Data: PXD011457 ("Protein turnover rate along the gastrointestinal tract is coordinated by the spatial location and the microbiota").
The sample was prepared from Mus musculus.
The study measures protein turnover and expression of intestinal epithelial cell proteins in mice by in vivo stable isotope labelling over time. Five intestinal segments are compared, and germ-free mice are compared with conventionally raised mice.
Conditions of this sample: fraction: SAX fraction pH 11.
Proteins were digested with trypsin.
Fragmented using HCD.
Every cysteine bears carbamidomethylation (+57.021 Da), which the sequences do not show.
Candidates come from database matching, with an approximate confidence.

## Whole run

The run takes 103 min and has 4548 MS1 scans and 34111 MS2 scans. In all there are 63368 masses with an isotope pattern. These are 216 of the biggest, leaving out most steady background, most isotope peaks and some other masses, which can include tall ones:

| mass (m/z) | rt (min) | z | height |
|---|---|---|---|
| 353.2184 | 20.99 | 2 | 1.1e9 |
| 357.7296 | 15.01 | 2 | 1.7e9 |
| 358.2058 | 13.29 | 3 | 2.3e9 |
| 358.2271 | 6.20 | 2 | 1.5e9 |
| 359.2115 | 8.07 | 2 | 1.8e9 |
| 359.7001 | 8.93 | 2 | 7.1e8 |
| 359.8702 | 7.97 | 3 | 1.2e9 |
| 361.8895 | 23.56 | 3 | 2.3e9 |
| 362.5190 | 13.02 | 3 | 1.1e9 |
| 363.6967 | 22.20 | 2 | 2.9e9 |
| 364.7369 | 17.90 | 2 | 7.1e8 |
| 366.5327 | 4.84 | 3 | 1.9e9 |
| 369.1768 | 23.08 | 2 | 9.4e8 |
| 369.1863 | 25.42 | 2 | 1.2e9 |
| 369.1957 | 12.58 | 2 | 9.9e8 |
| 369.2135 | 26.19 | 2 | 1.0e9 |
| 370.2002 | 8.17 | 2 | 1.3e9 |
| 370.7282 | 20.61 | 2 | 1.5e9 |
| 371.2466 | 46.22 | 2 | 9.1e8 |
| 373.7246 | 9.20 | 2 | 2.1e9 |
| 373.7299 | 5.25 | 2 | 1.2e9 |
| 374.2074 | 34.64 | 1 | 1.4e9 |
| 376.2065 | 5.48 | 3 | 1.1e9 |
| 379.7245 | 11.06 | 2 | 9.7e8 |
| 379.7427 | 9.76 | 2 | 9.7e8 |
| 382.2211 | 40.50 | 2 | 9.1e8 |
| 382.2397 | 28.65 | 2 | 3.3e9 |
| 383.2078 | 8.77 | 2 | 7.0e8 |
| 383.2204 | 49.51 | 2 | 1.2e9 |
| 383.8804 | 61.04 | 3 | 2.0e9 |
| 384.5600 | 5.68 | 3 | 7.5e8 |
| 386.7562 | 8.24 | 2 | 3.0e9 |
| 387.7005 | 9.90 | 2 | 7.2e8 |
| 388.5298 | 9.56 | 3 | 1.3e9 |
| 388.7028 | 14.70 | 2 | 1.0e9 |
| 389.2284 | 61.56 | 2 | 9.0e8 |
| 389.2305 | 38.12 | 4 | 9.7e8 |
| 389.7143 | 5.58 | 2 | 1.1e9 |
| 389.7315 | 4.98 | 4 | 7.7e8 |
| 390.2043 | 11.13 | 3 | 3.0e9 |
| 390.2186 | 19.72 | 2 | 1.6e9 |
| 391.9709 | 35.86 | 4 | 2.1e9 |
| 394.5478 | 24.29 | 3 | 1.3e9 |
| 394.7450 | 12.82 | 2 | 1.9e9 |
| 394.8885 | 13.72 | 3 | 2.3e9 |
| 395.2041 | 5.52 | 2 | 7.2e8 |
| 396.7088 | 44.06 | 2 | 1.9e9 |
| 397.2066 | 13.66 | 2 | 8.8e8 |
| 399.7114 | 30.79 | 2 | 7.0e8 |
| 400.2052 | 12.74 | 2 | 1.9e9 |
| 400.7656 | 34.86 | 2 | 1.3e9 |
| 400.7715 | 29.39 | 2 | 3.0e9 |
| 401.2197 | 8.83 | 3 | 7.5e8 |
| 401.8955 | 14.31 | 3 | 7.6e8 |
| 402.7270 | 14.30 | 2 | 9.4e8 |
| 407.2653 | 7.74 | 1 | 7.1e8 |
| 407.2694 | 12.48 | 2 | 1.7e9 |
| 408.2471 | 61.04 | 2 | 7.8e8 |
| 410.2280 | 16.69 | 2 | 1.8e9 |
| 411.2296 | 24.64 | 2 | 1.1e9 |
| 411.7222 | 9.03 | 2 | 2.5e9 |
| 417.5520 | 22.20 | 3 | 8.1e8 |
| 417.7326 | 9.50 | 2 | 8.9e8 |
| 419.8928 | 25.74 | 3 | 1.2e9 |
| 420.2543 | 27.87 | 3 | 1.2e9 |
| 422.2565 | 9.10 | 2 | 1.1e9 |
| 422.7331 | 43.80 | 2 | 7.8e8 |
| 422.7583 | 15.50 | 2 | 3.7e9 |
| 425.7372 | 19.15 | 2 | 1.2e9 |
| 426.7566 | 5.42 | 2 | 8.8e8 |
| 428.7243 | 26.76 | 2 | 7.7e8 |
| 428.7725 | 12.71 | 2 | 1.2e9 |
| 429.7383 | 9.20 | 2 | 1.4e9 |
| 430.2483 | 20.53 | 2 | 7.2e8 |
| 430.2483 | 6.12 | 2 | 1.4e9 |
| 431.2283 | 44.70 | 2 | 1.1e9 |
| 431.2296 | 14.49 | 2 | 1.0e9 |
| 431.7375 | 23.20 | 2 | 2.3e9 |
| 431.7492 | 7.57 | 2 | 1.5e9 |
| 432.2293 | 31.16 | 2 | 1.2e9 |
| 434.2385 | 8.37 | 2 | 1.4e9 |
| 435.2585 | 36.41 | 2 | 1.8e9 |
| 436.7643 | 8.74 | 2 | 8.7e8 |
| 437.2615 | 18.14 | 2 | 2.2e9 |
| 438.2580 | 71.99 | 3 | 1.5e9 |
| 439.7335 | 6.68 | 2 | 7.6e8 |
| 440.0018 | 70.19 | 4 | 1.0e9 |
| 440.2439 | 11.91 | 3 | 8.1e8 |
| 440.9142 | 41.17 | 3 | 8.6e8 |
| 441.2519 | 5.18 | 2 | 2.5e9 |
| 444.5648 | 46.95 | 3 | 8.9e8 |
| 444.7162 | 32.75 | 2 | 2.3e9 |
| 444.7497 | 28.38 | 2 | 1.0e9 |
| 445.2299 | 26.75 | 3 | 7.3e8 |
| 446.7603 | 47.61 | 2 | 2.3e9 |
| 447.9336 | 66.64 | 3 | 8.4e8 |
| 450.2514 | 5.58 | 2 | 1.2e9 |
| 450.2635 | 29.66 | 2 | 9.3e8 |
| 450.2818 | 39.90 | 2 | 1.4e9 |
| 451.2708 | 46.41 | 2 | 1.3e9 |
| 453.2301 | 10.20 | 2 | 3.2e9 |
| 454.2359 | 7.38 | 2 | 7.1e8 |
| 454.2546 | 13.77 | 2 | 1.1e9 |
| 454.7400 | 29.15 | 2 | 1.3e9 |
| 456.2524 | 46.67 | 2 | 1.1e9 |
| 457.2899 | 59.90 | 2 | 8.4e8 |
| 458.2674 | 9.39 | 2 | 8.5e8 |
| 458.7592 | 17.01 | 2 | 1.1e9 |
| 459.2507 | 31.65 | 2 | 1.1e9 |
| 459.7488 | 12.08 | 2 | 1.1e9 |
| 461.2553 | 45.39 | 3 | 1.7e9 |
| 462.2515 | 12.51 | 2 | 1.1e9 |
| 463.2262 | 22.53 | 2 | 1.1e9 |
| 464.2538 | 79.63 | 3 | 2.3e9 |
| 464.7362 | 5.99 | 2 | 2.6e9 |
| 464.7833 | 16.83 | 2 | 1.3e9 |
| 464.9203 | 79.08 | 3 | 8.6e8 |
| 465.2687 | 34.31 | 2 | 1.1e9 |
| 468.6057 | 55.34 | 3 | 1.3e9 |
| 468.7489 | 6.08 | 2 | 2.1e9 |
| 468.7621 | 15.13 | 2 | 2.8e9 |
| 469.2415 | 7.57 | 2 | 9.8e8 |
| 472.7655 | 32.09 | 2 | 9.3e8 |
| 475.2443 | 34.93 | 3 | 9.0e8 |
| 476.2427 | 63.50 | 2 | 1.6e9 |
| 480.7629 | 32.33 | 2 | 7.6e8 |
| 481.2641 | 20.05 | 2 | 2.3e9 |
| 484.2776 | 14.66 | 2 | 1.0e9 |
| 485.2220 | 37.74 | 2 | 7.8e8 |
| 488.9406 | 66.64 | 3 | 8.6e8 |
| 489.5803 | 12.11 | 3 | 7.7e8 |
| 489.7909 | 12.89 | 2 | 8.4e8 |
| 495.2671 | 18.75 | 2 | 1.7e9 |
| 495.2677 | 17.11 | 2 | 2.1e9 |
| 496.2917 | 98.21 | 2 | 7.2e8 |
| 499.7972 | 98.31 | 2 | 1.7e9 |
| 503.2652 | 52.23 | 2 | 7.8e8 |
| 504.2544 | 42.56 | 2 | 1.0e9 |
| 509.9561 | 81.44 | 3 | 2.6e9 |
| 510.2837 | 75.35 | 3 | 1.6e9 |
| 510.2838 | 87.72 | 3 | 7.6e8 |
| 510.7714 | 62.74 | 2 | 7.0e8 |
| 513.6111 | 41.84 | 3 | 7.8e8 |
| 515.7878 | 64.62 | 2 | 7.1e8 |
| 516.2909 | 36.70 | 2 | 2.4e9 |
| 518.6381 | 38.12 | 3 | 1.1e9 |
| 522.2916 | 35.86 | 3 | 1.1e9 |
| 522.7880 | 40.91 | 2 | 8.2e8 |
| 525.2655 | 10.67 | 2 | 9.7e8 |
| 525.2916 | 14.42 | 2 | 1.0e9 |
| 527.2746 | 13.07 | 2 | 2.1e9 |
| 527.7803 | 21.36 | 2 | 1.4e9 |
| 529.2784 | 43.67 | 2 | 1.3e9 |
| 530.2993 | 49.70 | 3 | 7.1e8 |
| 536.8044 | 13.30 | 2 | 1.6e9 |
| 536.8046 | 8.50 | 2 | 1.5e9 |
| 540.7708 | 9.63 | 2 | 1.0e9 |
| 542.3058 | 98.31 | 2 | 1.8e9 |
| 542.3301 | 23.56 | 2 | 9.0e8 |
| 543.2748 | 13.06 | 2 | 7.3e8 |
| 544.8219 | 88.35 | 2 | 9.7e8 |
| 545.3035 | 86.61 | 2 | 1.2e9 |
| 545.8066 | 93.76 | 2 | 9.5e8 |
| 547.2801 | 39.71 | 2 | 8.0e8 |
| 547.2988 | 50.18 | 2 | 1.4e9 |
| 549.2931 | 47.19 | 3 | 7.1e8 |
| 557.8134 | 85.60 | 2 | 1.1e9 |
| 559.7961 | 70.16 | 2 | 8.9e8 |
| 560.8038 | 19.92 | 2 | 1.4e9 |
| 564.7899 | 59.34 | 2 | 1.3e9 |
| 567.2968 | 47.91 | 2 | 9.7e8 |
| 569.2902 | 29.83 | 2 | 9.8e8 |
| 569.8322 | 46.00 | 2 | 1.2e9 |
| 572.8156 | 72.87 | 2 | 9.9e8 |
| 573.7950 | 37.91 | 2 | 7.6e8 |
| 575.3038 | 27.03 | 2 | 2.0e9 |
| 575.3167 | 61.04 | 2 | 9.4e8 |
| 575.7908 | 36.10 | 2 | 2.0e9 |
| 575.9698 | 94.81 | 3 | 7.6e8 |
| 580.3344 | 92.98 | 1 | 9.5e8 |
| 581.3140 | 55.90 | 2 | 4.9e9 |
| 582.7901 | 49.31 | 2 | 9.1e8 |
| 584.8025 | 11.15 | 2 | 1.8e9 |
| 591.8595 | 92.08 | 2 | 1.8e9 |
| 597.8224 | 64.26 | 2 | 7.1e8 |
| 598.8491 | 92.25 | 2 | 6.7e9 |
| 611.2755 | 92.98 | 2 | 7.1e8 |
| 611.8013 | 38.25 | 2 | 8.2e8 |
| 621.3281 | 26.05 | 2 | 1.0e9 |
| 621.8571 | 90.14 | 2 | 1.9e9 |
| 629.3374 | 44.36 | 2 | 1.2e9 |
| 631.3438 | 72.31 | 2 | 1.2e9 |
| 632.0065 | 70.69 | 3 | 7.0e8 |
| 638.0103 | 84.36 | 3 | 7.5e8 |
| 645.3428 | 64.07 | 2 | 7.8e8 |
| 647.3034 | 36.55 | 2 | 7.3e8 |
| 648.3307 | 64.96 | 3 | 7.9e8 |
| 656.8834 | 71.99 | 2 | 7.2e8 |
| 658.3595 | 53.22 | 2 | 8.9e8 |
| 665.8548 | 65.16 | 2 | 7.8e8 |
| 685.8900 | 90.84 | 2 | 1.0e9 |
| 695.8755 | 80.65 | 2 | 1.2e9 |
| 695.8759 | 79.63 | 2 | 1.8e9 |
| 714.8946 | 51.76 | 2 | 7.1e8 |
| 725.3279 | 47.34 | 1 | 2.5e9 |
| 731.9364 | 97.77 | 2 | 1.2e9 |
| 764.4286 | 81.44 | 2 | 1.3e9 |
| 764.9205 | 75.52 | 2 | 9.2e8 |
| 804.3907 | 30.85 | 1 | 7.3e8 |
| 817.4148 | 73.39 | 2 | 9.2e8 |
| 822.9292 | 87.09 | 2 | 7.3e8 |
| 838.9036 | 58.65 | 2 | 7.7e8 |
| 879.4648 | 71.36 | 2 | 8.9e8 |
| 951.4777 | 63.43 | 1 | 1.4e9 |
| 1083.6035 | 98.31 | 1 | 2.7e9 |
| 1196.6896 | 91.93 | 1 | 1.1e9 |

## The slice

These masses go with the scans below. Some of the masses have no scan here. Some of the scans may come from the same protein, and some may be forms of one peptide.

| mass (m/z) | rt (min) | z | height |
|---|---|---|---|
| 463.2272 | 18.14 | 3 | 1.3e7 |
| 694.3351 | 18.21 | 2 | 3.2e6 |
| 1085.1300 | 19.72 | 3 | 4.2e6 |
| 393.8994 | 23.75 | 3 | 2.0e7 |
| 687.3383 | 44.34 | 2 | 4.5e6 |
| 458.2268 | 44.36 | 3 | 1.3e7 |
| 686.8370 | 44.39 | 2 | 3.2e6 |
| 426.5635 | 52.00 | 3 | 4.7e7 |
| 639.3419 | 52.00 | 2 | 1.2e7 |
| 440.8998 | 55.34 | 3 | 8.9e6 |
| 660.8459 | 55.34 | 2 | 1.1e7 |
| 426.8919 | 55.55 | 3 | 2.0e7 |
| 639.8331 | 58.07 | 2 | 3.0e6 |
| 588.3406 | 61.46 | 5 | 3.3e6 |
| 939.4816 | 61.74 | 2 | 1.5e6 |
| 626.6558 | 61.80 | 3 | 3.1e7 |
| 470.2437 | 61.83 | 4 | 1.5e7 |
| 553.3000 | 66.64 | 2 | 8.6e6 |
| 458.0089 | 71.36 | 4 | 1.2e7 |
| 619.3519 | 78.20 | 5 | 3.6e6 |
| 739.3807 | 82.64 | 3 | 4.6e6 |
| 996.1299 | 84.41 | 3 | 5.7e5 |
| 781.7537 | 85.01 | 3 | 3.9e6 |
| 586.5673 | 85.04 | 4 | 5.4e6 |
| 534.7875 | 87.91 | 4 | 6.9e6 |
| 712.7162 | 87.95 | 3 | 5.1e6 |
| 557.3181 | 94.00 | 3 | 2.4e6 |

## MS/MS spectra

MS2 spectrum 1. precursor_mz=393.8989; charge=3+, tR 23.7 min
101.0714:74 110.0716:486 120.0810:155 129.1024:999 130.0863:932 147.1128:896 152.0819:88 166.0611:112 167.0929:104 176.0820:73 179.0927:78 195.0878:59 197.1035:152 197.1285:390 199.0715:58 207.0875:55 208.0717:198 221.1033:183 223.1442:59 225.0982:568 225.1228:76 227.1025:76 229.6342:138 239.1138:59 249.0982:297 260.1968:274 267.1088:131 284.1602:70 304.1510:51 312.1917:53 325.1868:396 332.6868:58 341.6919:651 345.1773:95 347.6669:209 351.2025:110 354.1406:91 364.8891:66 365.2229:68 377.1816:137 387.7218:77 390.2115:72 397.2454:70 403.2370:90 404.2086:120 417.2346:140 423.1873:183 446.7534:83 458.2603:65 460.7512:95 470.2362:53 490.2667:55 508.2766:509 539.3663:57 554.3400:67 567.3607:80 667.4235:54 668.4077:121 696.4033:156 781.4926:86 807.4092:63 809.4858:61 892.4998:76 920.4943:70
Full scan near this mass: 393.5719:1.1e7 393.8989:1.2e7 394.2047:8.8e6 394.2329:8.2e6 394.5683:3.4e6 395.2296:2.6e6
Sequences that fit:
- SHESPRLLIK, 0.99
Assigned peaks: 110.0716 is Imm-H; 129.1024 is y1-18; 130.0863 is y1-17; 147.1128 is y1; 197.1035 is a2; 207.0875 is b2-18; 225.0982 is b2; 260.1968 is y2; 347.6669 is b6^2; 354.1406 is b3; 364.8891 is y9^3; 365.2229 is y9^3 M+1; 404.2086 is b7^2; 460.7512 is b8^2; 470.2362 is internal ESPR; 807.4092 is b7; 892.4998 is a8; 920.4943 is b8

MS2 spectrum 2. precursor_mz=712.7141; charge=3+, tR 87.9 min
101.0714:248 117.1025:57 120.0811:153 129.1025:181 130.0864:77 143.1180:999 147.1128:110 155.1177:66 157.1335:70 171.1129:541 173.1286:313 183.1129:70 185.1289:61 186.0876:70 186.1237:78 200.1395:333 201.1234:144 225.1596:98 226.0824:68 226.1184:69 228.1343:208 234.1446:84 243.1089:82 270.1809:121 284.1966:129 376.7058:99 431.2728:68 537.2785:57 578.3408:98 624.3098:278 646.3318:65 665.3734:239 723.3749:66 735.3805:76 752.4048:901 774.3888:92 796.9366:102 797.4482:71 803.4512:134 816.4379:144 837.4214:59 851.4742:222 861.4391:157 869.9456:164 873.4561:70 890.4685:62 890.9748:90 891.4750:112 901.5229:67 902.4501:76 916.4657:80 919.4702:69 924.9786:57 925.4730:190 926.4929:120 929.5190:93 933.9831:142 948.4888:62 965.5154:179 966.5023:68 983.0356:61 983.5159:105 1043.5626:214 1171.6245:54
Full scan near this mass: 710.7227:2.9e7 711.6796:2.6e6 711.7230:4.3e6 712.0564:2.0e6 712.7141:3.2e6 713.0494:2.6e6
Sequences that fit:
- GLVQFRDLNQNVSSFQRK, 0.99
Assigned peaks: 101.0714 is Imm-Q; 120.0811 is Imm-F; 129.1025 is y1-18; 130.0864 is y1-17; 143.1180 is a2; 147.1128 is y1; 171.1129 is b2; 200.1395 is internal VQ-28; 228.1343 is internal VQ; 243.1089 is internal NQ; 270.1809 is b3; 376.7058 is y6^2; 431.2728 is y3; 578.3408 is y4; 665.3734 is y5; 735.3805 is y6-17; 752.4048 is y6; 816.4379 is b7; 851.4742 is y7; 861.4391 is y14-17^2; 869.9456 is y14^2; 901.5229 is a8; 924.9786 is y15-18^2; 925.4730 is y15-17^2; 929.5190 is b8; 933.9831 is y15^2; 948.4888 is y8-17; 965.5154 is y8; 983.5159 is y16^2; 1043.5626 is b9; 1171.6245 is b10

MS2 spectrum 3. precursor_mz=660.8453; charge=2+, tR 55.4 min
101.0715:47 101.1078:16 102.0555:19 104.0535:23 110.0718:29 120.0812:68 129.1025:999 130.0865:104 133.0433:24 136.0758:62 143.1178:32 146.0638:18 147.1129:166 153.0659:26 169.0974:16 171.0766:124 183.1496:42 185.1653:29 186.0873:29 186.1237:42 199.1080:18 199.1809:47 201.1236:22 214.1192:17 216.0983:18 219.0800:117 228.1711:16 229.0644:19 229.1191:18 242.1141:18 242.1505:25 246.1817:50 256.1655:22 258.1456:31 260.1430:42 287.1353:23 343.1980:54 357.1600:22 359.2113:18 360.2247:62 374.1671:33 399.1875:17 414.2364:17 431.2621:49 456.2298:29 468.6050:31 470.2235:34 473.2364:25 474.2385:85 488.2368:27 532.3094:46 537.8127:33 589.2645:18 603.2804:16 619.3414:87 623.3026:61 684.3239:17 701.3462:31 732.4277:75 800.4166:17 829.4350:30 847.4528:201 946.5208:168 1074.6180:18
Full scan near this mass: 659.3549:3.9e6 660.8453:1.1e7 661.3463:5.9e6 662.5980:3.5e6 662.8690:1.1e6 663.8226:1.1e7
Sequences that fit:
- DMKVDLSTANVK, 0.99
Assigned peaks: 101.1078 is Imm-K; 104.0535 is Imm-M; 129.1025 is y1-18; 130.0865 is y1-17; 147.1129 is y1; 219.0800 is a2; 228.1711 is y2-18; 229.0644 is b2-18; 246.1817 is y2; 287.1353 is internal TAN; 343.1980 is y3-17; 357.1600 is b3-18; 359.2113 is internal MKV; 360.2247 is y3; 374.1671 is internal STAN; 414.2364 is y4-17; 431.2621 is y4; 456.2298 is b4-18; 474.2385 is b4; 532.3094 is y5; 537.8127 is y10^2; 589.2645 is b5; 619.3414 is y6; 732.4277 is y7; 829.4350 is y8-18; 847.4528 is y8; 946.5208 is y9; 1074.6180 is y10

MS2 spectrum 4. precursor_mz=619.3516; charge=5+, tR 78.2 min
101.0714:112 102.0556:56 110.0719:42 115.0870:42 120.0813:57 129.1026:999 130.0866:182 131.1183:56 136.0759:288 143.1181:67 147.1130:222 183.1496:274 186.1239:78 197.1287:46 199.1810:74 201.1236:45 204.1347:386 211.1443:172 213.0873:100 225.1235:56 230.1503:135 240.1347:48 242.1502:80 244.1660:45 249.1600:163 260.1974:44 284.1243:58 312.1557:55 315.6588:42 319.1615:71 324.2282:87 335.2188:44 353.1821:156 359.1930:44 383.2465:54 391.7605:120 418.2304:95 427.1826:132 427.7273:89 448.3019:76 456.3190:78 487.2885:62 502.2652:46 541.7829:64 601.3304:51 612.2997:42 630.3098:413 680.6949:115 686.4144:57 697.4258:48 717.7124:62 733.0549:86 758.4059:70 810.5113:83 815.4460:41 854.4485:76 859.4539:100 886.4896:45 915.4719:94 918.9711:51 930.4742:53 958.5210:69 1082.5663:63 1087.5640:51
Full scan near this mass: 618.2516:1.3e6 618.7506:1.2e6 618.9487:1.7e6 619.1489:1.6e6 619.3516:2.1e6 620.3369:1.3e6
Sequences that fit:
- KTEKPLILQPLGSRTQNVEVTKPDVDGK as its M+2 isotope, 0.98
Assigned peaks: 101.0714 is Imm-Q; 102.0556 is Imm-E; 129.1026 is y1-18; 130.0866 is y1-17; 147.1130 is y1; 186.1239 is y2-18; 204.1347 is y2; 230.1503 is b2; 312.1557 is internal PDV; 315.6588 is y6^2; 319.1615 is y3; 324.2282 is internal PLI; 359.1930 is b3; 418.2304 is y4; 427.1826 is internal PDVD; 487.2885 is b4; 612.2997 is y6-18; 630.3098 is y6; 680.6949 is y19^3; 697.4258 is b6; 758.4059 is y7; 810.5113 is b7; 859.4539 is y8; 915.4719 is y17^2; 958.5210 is y9; 1087.5640 is y10

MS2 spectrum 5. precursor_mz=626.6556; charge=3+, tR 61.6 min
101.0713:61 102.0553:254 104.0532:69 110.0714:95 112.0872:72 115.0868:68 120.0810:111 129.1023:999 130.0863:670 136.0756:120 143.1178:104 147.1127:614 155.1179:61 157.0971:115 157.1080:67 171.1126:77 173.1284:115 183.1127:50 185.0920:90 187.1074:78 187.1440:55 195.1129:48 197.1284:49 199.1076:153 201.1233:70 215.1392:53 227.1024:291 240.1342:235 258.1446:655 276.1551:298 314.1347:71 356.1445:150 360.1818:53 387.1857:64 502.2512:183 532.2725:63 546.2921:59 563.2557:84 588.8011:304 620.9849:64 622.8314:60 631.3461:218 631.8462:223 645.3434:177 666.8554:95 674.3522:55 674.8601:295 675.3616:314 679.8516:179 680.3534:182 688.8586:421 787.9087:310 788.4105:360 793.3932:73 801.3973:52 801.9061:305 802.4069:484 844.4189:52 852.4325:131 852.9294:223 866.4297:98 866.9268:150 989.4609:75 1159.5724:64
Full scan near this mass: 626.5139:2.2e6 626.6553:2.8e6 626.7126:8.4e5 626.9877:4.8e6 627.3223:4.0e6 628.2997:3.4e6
Sequences that fit:
- RYNERVMGLGLSPEEK, 0.90
Assigned peaks: 102.0553 is Imm-E; 104.0532 is Imm-M; 112.0872 is Imm-R-17; 129.1023 is y1-18; 130.0863 is y1-17; 136.0756 is Imm-Y; 143.1178 is internal GL-28; 147.1127 is y1; 157.0971 is internal SP-28; 171.1126 is internal GL; 173.1284 is internal LS-28; 183.1127 is internal LS-18; 185.0920 is internal SP; 199.1076 is internal PE-28; 201.1233 is internal LS; 227.1024 is internal PE; 258.1446 is y2-18; 276.1551 is y2; 314.1347 is internal SPE; 356.1445 is internal PEE; 360.1818 is b5^2; 387.1857 is y3-18; 502.2512 is y4; 563.2557 is b4; 588.8011 is b10^2; 620.9849 is precursor-17^3; 645.3434 is b11^2; 679.8516 is b12-18^2; 680.3534 is b12-18^2 M+1; 688.8586 is b12^2; 793.3932 is b14-17^2; 801.3973 is b6-17; 801.9061 is b14^2; 802.4069 is b14^2 M+1; 852.4325 is y15-18^2; 852.9294 is y15-18^2 M+1; 866.4297 is b15^2; 866.9268 is b15^2 M+1; 989.4609 is b8-17; 1159.5724 is b10-17

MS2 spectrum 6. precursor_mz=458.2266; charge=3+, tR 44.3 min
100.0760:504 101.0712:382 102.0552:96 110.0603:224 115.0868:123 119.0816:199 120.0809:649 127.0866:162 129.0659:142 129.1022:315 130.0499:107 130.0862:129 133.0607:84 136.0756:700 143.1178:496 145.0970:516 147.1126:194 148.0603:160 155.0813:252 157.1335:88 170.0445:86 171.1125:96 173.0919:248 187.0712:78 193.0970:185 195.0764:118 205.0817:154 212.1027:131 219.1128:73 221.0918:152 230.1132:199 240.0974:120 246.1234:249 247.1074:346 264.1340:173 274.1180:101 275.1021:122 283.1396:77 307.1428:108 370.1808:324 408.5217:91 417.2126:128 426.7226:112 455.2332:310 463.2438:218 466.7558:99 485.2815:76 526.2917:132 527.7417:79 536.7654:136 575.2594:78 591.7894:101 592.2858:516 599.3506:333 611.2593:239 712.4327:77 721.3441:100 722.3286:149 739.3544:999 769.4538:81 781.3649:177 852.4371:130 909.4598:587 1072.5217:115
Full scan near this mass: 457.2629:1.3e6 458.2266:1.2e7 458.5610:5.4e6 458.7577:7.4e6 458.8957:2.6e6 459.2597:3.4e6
Sequences that fit:
- ATQYGIFERCK, 0.99
Assigned peaks: 101.0712 is Imm-Q; 102.0552 is Imm-E; 120.0809 is Imm-F; 129.1022 is y1-18; 130.0862 is y1-17; 136.0756 is Imm-Y; 143.1178 is internal GI-28; 145.0970 is a2; 147.1126 is y1; 155.0813 is b2-18; 171.1125 is internal GI; 173.0919 is b2; 193.0970 is internal YG-28; 212.1027 is internal TQ-18; 221.0918 is internal YG; 230.1132 is internal TQ; 283.1396 is b3-18; 307.1428 is y2; 370.1808 is y5^2; 426.7226 is y6^2; 455.2332 is y7^2; 463.2438 is y3; 536.7654 is y8^2; 575.2594 is y4-17; 591.7894 is y9-18^2; 592.2858 is y4; 721.3441 is y5-18; 722.3286 is y5-17; 739.3544 is y5; 852.4371 is y6; 909.4598 is y7; 1072.5217 is y8

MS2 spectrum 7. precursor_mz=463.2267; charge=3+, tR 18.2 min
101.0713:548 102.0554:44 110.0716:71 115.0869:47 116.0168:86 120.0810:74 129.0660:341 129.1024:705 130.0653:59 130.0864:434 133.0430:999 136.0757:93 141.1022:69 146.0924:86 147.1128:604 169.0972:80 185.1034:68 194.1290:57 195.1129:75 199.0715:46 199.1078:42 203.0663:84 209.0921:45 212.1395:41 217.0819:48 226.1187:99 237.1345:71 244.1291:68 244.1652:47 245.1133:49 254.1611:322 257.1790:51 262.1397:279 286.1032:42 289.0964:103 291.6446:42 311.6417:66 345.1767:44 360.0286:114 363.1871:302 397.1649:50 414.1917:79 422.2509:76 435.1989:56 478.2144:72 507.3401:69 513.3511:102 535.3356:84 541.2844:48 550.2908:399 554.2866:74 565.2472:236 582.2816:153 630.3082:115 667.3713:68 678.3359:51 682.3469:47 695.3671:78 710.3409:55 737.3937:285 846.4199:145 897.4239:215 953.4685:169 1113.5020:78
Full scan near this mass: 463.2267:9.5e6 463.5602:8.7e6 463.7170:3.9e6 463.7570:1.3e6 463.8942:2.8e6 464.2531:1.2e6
Sequences that fit:
- GACPRPAISDTDK, 0.99
Assigned peaks: 101.0713 is a2; 129.0660 is b2; 129.1024 is y1-18; 130.0864 is y1-17; 133.0430 is Imm-C(cam); 141.1022 is internal PA-28; 147.1128 is y1; 169.0972 is internal PA; 199.0715 is internal DT-18; 203.0663 is internal SD; 217.0819 is internal DT; 244.1291 is y2-18; 245.1133 is y2-17; 254.1611 is internal PR; 262.1397 is y2; 289.0964 is b3; 311.6417 is b6-17^2; 345.1767 is y3-18; 363.1871 is y3; 414.1917 is internal CPR; 422.2509 is internal PRPA; 478.2144 is y4; 535.3356 is internal PRPAI; 541.2844 is y10-18^2; 550.2908 is y10^2; 565.2472 is y5; 630.3082 is y11^2; 678.3359 is y6; 682.3469 is a7; 710.3409 is b7; 846.4199 is y8

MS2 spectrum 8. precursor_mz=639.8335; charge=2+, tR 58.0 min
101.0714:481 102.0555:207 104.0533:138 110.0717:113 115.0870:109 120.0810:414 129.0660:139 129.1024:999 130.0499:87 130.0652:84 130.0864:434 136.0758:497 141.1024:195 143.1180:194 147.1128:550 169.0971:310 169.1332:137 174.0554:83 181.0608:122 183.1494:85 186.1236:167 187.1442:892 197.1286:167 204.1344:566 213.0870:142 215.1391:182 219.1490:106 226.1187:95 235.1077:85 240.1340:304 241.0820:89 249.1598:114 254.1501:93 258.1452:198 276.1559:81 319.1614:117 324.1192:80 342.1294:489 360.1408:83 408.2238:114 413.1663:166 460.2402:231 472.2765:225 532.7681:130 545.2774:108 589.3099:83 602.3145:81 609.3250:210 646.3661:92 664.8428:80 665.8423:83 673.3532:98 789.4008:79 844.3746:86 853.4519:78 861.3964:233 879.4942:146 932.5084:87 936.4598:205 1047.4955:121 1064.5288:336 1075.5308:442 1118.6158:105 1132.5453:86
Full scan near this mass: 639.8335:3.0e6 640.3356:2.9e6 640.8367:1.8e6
Sequences that fit:
- TLQFRQWN(deam)GK, 0.99
Assigned peaks: 101.0714 is Imm-Q; 120.0810 is Imm-F; 129.1024 is y1-18; 130.0864 is y1-17; 147.1128 is y1; 186.1236 is y2-18; 187.1442 is a2; 197.1286 is b2-18; 204.1344 is y2; 215.1391 is b2; 319.1614 is y3; 532.7681 is y8^2; 589.3099 is y9^2; 646.3661 is b5; 789.4008 is y6; 1047.4955 is y8-17; 1064.5288 is y8; 1075.5308 is b8; 1132.5453 is b9

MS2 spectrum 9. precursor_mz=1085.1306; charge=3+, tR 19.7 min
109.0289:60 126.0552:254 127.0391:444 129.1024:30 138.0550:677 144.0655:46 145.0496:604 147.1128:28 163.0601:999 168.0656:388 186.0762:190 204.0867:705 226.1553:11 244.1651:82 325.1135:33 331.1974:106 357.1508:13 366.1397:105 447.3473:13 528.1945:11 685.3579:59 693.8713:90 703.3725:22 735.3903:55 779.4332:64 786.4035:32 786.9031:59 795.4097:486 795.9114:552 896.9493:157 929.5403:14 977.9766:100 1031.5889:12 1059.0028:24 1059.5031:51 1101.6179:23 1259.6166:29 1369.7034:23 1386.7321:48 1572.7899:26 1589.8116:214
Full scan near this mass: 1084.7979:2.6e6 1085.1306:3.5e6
Sequences that fit:
- NGN(HexNAc2Hex9)ATLLRTDSPK as its M+2 isotope, 0.90
Assigned peaks: 129.1024 is y1-18; 138.0550 is HexNAc fragment oxonium; 144.0655 is HexNAc fragment oxonium; 147.1128 is y1; 168.0656 is HexNAc-2H2O oxonium; 186.0762 is HexNAc-H2O oxonium; 204.0867 is HexNAc oxonium; 226.1553 is y2-18; 244.1651 is y2; 331.1974 is y3; 357.1508 is b4; 366.1397 is HexHexNAc oxonium; 528.1945 is Hex2HexNAc oxonium; 685.3579 is y6-18; 693.8713 is Y0^2; 703.3725 is y6; 795.4097 is Y1^2; 795.9114 is Y1^2 M+1; 896.9493 is Y2^2; 929.5403 is y8; 977.9766 is Y3^2; 1059.0028 is Y4^2; 1059.5031 is Y4^2 M+1; 1101.6179 is y10; 1386.7321 is Y0; 1589.8116 is Y1

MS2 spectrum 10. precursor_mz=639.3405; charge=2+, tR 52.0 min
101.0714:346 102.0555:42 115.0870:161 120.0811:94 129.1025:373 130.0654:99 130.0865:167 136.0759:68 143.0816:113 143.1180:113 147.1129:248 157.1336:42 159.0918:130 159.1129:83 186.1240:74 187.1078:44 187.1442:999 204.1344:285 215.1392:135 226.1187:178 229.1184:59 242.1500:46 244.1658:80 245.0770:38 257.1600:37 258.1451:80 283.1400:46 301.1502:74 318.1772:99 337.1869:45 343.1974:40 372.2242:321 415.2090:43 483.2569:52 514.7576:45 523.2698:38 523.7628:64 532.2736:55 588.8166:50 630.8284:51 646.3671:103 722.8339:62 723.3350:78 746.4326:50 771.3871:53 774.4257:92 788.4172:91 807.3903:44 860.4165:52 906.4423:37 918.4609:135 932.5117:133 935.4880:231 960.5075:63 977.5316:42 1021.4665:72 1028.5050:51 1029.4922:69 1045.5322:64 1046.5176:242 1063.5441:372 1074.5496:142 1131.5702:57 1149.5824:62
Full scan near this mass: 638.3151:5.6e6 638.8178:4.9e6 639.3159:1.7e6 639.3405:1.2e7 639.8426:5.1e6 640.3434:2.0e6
Compared with scan 8, the neutral mass is about 0.99 Da lighter. Recurring here: that scan's b2, b5, y1 and y2. Moved by the same mass: scan 8's b8 to 1074.5496, b9 to 1131.5702, y3 to 318.1772, y6 to 788.4172, y8 to 1063.5441.
Sequences that fit:
- TLQFRQWNGK, 0.99
Assigned peaks: 101.0714 is Imm-Q; 120.0811 is Imm-F; 129.1025 is y1-18; 130.0865 is y1-17; 147.1129 is y1; 159.0918 is Imm-W; 186.1240 is y2-18; 187.1078 is y2-17; 187.1442 is a2; 204.1344 is y2; 215.1392 is b2; 242.1500 is internal LQ; 301.1502 is y3-17; 318.1772 is y3; 343.1974 is b3; 523.7628 is y8-17^2; 532.2736 is y8^2; 588.8166 is y9^2; 630.8284 is precursor-17^2; 646.3671 is b5; 746.4326 is a6; 771.3871 is y6-17; 774.4257 is b6; 788.4172 is y6; 918.4609 is y7-17; 932.5117 is a7; 935.4880 is y7; 960.5075 is b7; 1046.5176 is y8-17; 1063.5441 is y8; 1074.5496 is b8; 1131.5702 is b9

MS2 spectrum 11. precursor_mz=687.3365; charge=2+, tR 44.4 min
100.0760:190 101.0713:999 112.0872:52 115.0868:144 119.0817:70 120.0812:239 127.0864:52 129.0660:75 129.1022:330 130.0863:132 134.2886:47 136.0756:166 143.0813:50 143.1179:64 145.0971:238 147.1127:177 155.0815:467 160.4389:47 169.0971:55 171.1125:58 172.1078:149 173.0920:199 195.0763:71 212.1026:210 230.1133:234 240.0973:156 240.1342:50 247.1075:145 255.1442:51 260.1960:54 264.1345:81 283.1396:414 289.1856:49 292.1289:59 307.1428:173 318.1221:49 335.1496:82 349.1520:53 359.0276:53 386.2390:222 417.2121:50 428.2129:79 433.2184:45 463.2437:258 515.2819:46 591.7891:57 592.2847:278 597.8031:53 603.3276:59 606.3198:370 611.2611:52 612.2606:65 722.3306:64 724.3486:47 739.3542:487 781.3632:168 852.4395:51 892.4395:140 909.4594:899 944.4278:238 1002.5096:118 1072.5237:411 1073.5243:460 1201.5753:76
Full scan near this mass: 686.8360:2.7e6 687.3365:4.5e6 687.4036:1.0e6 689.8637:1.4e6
Sequences that fit:
- ATQYGIFERCK as its M+1 isotope, 0.99
Assigned peaks: 101.0713 is Imm-Q; 112.0872 is Imm-R-17; 120.0812 is Imm-F; 129.1022 is y1-18; 130.0863 is y1-17; 136.0756 is Imm-Y; 143.1179 is internal GI-28; 145.0971 is a2; 147.1127 is y1; 155.0815 is b2-18; 171.1125 is internal GI; 173.0920 is b2; 212.1026 is internal TQ-18; 230.1133 is internal TQ; 264.1345 is internal QY-28; 283.1396 is b3-18; 292.1289 is internal QY; 307.1428 is y2; 349.1520 is internal QYG; 433.2184 is internal FER; 463.2437 is y3; 591.7891 is y9-18^2; 592.2847 is y4; 722.3306 is y5-17; 739.3542 is y5; 852.4395 is y6; 892.4395 is y7-17; 909.4594 is y7; 1072.5237 is y8; 1073.5243 is y8 M+1

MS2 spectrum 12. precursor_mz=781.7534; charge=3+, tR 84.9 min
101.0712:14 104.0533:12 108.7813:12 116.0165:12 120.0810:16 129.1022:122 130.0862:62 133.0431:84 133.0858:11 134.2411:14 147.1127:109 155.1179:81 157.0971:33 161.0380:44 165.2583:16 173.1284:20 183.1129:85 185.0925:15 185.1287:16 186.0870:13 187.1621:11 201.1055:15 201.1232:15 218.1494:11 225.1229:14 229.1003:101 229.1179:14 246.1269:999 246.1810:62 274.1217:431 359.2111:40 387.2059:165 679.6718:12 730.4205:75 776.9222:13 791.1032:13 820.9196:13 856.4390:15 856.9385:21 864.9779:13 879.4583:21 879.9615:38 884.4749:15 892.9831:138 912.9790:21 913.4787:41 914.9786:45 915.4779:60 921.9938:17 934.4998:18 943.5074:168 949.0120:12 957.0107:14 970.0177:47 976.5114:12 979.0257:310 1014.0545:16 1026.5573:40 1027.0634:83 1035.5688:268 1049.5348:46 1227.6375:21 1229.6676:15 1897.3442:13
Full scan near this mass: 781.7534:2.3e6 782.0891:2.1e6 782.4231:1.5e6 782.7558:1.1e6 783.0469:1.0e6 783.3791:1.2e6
Sequences that fit:
- CLIATGGTPRSLSAIDRAGAEVK, 0.90
Assigned peaks: 129.1022 is y1-18; 130.0862 is y1-17; 133.0431 is a1; 147.1127 is y1; 173.1284 is internal SL-28; 183.1129 is internal SL-18; 185.1287 is internal IA; 201.1232 is internal SL; 229.1179 is internal ID; 246.1269 is a2; 246.1810 is y2; 274.1217 is b2; 359.2111 is a3; 387.2059 is b3; 730.4205 is y7; 776.9222 is y15-17^2; 884.4749 is y18-17^2; 892.9831 is y18^2; 934.4998 is y19-18^2; 943.5074 is y19^2; 970.0177 is y20-18^2; 976.5114 is b20-17^2; 979.0257 is y20^2; 1026.5573 is y21-18^2; 1027.0634 is y21-17^2; 1035.5688 is y21^2; 1049.5348 is b21^2

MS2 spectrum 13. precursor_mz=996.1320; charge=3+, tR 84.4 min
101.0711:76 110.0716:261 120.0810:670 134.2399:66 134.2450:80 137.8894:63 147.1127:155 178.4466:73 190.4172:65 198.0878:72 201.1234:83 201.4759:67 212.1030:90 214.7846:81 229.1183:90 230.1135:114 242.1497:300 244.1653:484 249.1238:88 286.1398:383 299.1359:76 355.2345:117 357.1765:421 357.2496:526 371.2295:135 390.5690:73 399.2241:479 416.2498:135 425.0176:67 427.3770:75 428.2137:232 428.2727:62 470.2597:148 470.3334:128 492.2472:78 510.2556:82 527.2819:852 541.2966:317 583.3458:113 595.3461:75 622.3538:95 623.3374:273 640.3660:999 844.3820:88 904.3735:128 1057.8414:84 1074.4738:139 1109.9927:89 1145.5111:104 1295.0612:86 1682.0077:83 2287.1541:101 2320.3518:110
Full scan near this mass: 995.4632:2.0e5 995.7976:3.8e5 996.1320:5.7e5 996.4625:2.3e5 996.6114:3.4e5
Sequences that fit: no reliable match

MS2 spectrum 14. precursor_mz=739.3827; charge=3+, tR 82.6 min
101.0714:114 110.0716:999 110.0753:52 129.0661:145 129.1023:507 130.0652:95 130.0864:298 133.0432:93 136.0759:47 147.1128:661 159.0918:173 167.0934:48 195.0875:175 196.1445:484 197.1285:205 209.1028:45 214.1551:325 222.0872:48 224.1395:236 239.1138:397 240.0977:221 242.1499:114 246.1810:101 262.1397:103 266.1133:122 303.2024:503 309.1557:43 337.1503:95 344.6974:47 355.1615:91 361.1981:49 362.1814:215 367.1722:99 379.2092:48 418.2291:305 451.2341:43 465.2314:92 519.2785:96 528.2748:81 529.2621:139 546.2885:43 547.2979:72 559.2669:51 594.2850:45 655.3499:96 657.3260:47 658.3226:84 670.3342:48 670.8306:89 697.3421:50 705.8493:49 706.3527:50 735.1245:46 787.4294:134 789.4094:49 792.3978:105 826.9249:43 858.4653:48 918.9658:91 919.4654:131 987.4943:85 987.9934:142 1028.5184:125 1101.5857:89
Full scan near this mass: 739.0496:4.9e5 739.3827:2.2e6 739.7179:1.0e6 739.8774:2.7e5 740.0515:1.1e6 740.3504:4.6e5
Sequences that fit:
- THQNTPLHWAVAAGNVSAVDK, 0.90
Assigned peaks: 101.0714 is Imm-Q; 110.0716 is Imm-H; 129.1023 is y1-18; 130.0864 is y1-17; 147.1128 is y1; 159.0918 is Imm-W; 239.1138 is b2; 262.1397 is y2; 367.1722 is b3; 465.2314 is b8^2; 519.2785 is y5; 670.3342 is b12-17^2; 705.8493 is b13-17^2; 706.3527 is b13-17^2 M+1; 789.4094 is y8; 792.3978 is b7; 919.4654 is b18-18^2; 1101.5857 is y12
Apparently also in the isolation window: QIHAVRYLECSALQQDGVK/3 at m/z 739.05, with 242.1499 is b2; 246.1810 is y2; 303.2024 is y3; 379.2092 is b3; 418.2291 is y4; 546.2885 is y5; 787.4294 is y7; 858.4653 is y8

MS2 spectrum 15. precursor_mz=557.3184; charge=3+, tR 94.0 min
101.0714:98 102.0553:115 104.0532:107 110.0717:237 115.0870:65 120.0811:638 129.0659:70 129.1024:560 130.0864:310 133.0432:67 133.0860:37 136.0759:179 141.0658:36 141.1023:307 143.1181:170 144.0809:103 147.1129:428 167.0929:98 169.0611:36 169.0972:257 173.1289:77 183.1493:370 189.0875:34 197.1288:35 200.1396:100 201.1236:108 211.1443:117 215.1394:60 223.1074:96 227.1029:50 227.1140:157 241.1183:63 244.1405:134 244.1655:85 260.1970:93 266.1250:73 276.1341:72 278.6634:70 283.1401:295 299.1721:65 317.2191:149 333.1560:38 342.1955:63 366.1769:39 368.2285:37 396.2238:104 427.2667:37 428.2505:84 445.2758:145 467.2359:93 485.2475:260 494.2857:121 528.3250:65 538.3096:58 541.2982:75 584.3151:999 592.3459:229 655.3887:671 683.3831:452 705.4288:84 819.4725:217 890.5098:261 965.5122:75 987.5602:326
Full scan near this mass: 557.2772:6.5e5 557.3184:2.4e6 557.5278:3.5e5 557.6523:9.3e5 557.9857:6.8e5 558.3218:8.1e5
Sequences that fit:
- SRPGSVVPANLFQGIK, 0.99
Assigned peaks: 101.0714 is Imm-Q; 120.0811 is Imm-F; 129.1024 is y1-18; 130.0864 is y1-17; 141.1023 is internal PA-28; 147.1129 is y1; 169.0972 is internal PA; 197.1288 is internal VP; 227.1140 is b2-17; 244.1405 is b2; 260.1970 is y2; 276.1341 is internal FQ; 283.1401 is internal PAN; 299.1721 is internal ANL; 317.2191 is y3; 333.1560 is internal FQG; 342.1955 is b7^2; 396.2238 is internal PANL; 427.2667 is y4-18; 428.2505 is y4-17; 445.2758 is y4; 467.2359 is b5-18; 485.2475 is b5; 494.2857 is y9^2; 584.3151 is b6; 592.3459 is y5; 655.3887 is a7; 683.3831 is b7; 705.4288 is y6; 819.4725 is y7; 890.5098 is y8; 965.5122 is b10; 987.5602 is y9

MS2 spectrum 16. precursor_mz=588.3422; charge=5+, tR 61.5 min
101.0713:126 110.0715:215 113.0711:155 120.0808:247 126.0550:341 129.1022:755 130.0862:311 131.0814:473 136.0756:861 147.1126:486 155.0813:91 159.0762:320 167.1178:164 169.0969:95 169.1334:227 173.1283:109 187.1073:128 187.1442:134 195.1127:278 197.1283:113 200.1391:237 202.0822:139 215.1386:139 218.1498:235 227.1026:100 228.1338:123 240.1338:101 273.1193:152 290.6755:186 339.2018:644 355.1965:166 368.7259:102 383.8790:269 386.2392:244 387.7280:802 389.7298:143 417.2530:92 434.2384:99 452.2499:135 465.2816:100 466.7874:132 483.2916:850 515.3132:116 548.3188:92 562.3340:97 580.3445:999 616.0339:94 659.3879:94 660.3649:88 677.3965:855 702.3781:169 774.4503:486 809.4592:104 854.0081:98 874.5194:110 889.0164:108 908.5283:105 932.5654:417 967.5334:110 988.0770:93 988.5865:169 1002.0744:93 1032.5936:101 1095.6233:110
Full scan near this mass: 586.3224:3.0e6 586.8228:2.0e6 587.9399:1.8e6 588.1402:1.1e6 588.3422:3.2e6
Sequences that fit:
- ASNLLRSPGAVYPKRPEKPVPPPPPAAK as its M+3 isotope, 0.90
Assigned peaks: 129.1022 is y1-18; 130.0862 is y1-17; 131.0814 is a2; 136.0756 is Imm-Y; 147.1126 is y1; 155.0813 is internal PG; 159.0762 is b2; 167.1178 is internal PP-28; 169.0969 is internal PA; 169.1334 is internal PV-28; 195.1127 is internal PP; 197.1283 is internal PV; 200.1391 is y2-18; 202.0822 is internal SN; 218.1498 is y2; 227.1026 is internal PE; 228.1338 is internal NL; 240.1338 is internal PAA; 273.1193 is b3; 290.6755 is y6^2; 339.2018 is y7^2; 355.1965 is internal PEK; 386.2392 is y4; 387.7280 is y8^2; 434.2384 is internal PPPAA; 452.2499 is internal PEKP; 483.2916 is y5; 580.3445 is y6; 660.3649 is y7-17; 677.3965 is y7; 774.4503 is y8; 967.5334 is b10

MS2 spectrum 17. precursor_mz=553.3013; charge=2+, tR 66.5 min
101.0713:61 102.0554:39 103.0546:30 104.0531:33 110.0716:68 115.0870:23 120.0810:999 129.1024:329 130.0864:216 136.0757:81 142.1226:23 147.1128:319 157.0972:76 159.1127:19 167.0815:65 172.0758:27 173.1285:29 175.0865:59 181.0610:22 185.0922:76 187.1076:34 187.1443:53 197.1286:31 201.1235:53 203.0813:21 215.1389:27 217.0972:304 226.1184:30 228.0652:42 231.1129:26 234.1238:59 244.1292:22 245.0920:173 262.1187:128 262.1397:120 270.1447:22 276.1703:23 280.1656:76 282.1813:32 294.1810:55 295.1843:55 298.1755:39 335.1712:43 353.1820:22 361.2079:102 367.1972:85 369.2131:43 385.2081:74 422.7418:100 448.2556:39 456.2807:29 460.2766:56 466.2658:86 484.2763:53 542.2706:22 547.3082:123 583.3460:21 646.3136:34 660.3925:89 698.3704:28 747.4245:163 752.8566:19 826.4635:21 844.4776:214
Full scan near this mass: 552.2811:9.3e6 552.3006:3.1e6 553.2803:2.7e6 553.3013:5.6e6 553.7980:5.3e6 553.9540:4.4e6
Sequences that fit:
- FNPSLSVVDK, 0.90
Assigned peaks: 120.0810 is Imm-F; 129.1024 is y1-18; 130.0864 is y1-17; 147.1128 is y1; 157.0972 is internal PS-28; 159.1127 is internal SV-28; 167.0815 is internal PS-18; 173.1285 is internal SL-28; 185.0922 is internal PS; 187.1076 is internal SV; 201.1235 is internal SL; 234.1238 is a2; 244.1292 is y2-18; 245.0920 is b2-17; 262.1187 is b2; 262.1397 is y2; 280.1656 is internal PSL-18; 298.1755 is internal PSL; 361.2079 is y3; 385.2081 is internal PSLS; 422.7418 is y8^2; 460.2766 is y4; 484.2763 is internal PSLSV; 547.3082 is y5; 583.3460 is internal PSLSVV; 646.3136 is b6; 660.3925 is y6; 747.4245 is y7; 826.4635 is y8-18; 844.4776 is y8

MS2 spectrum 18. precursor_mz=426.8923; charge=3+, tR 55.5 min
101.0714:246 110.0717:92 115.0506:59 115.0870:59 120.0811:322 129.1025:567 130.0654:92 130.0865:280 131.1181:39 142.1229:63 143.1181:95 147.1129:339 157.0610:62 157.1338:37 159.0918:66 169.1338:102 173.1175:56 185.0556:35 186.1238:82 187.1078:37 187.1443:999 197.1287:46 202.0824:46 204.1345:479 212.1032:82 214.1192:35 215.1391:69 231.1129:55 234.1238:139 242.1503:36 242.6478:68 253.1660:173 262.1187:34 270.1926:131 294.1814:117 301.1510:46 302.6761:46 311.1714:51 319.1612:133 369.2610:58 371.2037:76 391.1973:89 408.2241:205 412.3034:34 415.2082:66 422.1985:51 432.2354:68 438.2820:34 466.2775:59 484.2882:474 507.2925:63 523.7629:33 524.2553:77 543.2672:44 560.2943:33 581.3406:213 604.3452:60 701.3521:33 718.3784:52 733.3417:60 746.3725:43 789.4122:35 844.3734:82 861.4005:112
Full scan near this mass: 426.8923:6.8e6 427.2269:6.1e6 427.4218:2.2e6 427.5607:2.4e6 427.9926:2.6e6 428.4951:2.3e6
Same neutral mass as scan 8, in a different charge state, but 3 min earlier. Shared peaks include that scan's b2, y1, y2 and y3.
Sequences that fit:
- TLQFRQWN(deam)GK, 0.99
Assigned peaks: 101.0714 is Imm-Q; 120.0811 is Imm-F; 129.1025 is y1-18; 130.0865 is y1-17; 147.1129 is y1; 159.0918 is Imm-W; 186.1238 is y2-18; 187.1078 is y2-17; 187.1443 is a2; 197.1287 is b2-18; 204.1345 is y2; 215.1391 is b2; 301.1510 is y3-18; 319.1612 is y3; 432.2354 is internal QFR; 524.2553 is y8-17^2; 560.2943 is internal QFRQ

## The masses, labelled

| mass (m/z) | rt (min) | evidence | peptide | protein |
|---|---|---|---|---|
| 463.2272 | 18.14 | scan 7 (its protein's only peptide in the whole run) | GACPRPAISDTDK | Tprn (rests on one peptide) |
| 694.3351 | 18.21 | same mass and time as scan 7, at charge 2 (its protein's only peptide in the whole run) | GACPRPAISDTDK | Tprn (rests on one peptide) |
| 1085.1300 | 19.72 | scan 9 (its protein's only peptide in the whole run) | NGN(HexNAc2Hex9)ATLLRTDSPK as its M+2 isotope | H2-D1 (or a close relative) (rests on one peptide) |
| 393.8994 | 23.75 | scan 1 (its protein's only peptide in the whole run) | SHESPRLLIK | Igkv5-39 (rests on one peptide) |
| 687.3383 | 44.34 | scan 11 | ATQYGIFERCK as its M+1 isotope | Zdhhc13 |
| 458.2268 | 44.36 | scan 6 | ATQYGIFERCK | Zdhhc13 |
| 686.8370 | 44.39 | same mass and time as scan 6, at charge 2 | ATQYGIFERCK | Zdhhc13 |
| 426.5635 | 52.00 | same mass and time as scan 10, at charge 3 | TLQFRQWNGK | Aifm1 |
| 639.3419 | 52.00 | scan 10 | TLQFRQWNGK | Aifm1 |
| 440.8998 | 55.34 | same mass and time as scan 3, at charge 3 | DMKVDLSTANVK | Mrps31 |
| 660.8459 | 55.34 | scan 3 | DMKVDLSTANVK | Mrps31 |
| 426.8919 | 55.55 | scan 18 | TLQFRQWN(deam)GK | Aifm1 |
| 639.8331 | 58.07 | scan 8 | TLQFRQWN(deam)GK | Aifm1 |
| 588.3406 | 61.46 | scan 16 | ASNLLRSPGAVYPKRPEKPVPPPPPAAK as its M+3 isotope | Cd2ap |
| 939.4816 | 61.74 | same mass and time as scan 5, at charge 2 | RYNERVMGLGLSPEEK | Aifm1 |
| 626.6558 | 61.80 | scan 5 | RYNERVMGLGLSPEEK | Aifm1 |
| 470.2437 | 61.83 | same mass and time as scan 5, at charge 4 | RYNERVMGLGLSPEEK | Aifm1 |
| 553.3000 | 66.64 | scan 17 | FNPSLSVVDK | Zdhhc13 |
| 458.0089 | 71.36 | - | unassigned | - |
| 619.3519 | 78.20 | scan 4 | KTEKPLILQPLGSRTQNVEVTKPDVDGK as its M+2 isotope | Cd2ap |
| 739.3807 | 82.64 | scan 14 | THQNTPLHWAVAAGNVSAVDK | Zdhhc13 |
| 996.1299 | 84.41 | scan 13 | unassigned | - |
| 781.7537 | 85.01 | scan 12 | CLIATGGTPRSLSAIDRAGAEVK | Aifm1 |
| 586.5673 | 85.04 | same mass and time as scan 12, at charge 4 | CLIATGGTPRSLSAIDRAGAEVK | Aifm1 |
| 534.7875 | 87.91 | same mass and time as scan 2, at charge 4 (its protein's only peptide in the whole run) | GLVQFRDLNQNVSSFQRK | Atp6v0a2 (rests on one peptide) |
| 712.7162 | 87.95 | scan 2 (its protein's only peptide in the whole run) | GLVQFRDLNQNVSSFQRK | Atp6v0a2 (rests on one peptide) |
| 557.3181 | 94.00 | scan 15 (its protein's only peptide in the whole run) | SRPGSVVPANLFQGIK | Usp33 (rests on one peptide) |

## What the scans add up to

- Scans 4 and 16: 2 peptides of CD2-associated protein (Cd2ap, Q9JLQ0). These scans cover residues 240-267 and 398-425 of its 637 residues.
- Scans 5, 8, 10, 12 and 18: 3 peptides of Apoptosis-inducing factor 1, mitochondrial (Aifm1, Q9Z0X1). These scans cover residues 93-108, 189-198 and 255-277 of its 612 residues.
- Scans 6, 11, 14 and 17: 3 peptides of Palmitoyltransferase ZDHHC13 (Zdhhc13, Q9CWU2). These scans cover residues 56-66 and 205-235 of its 622 residues.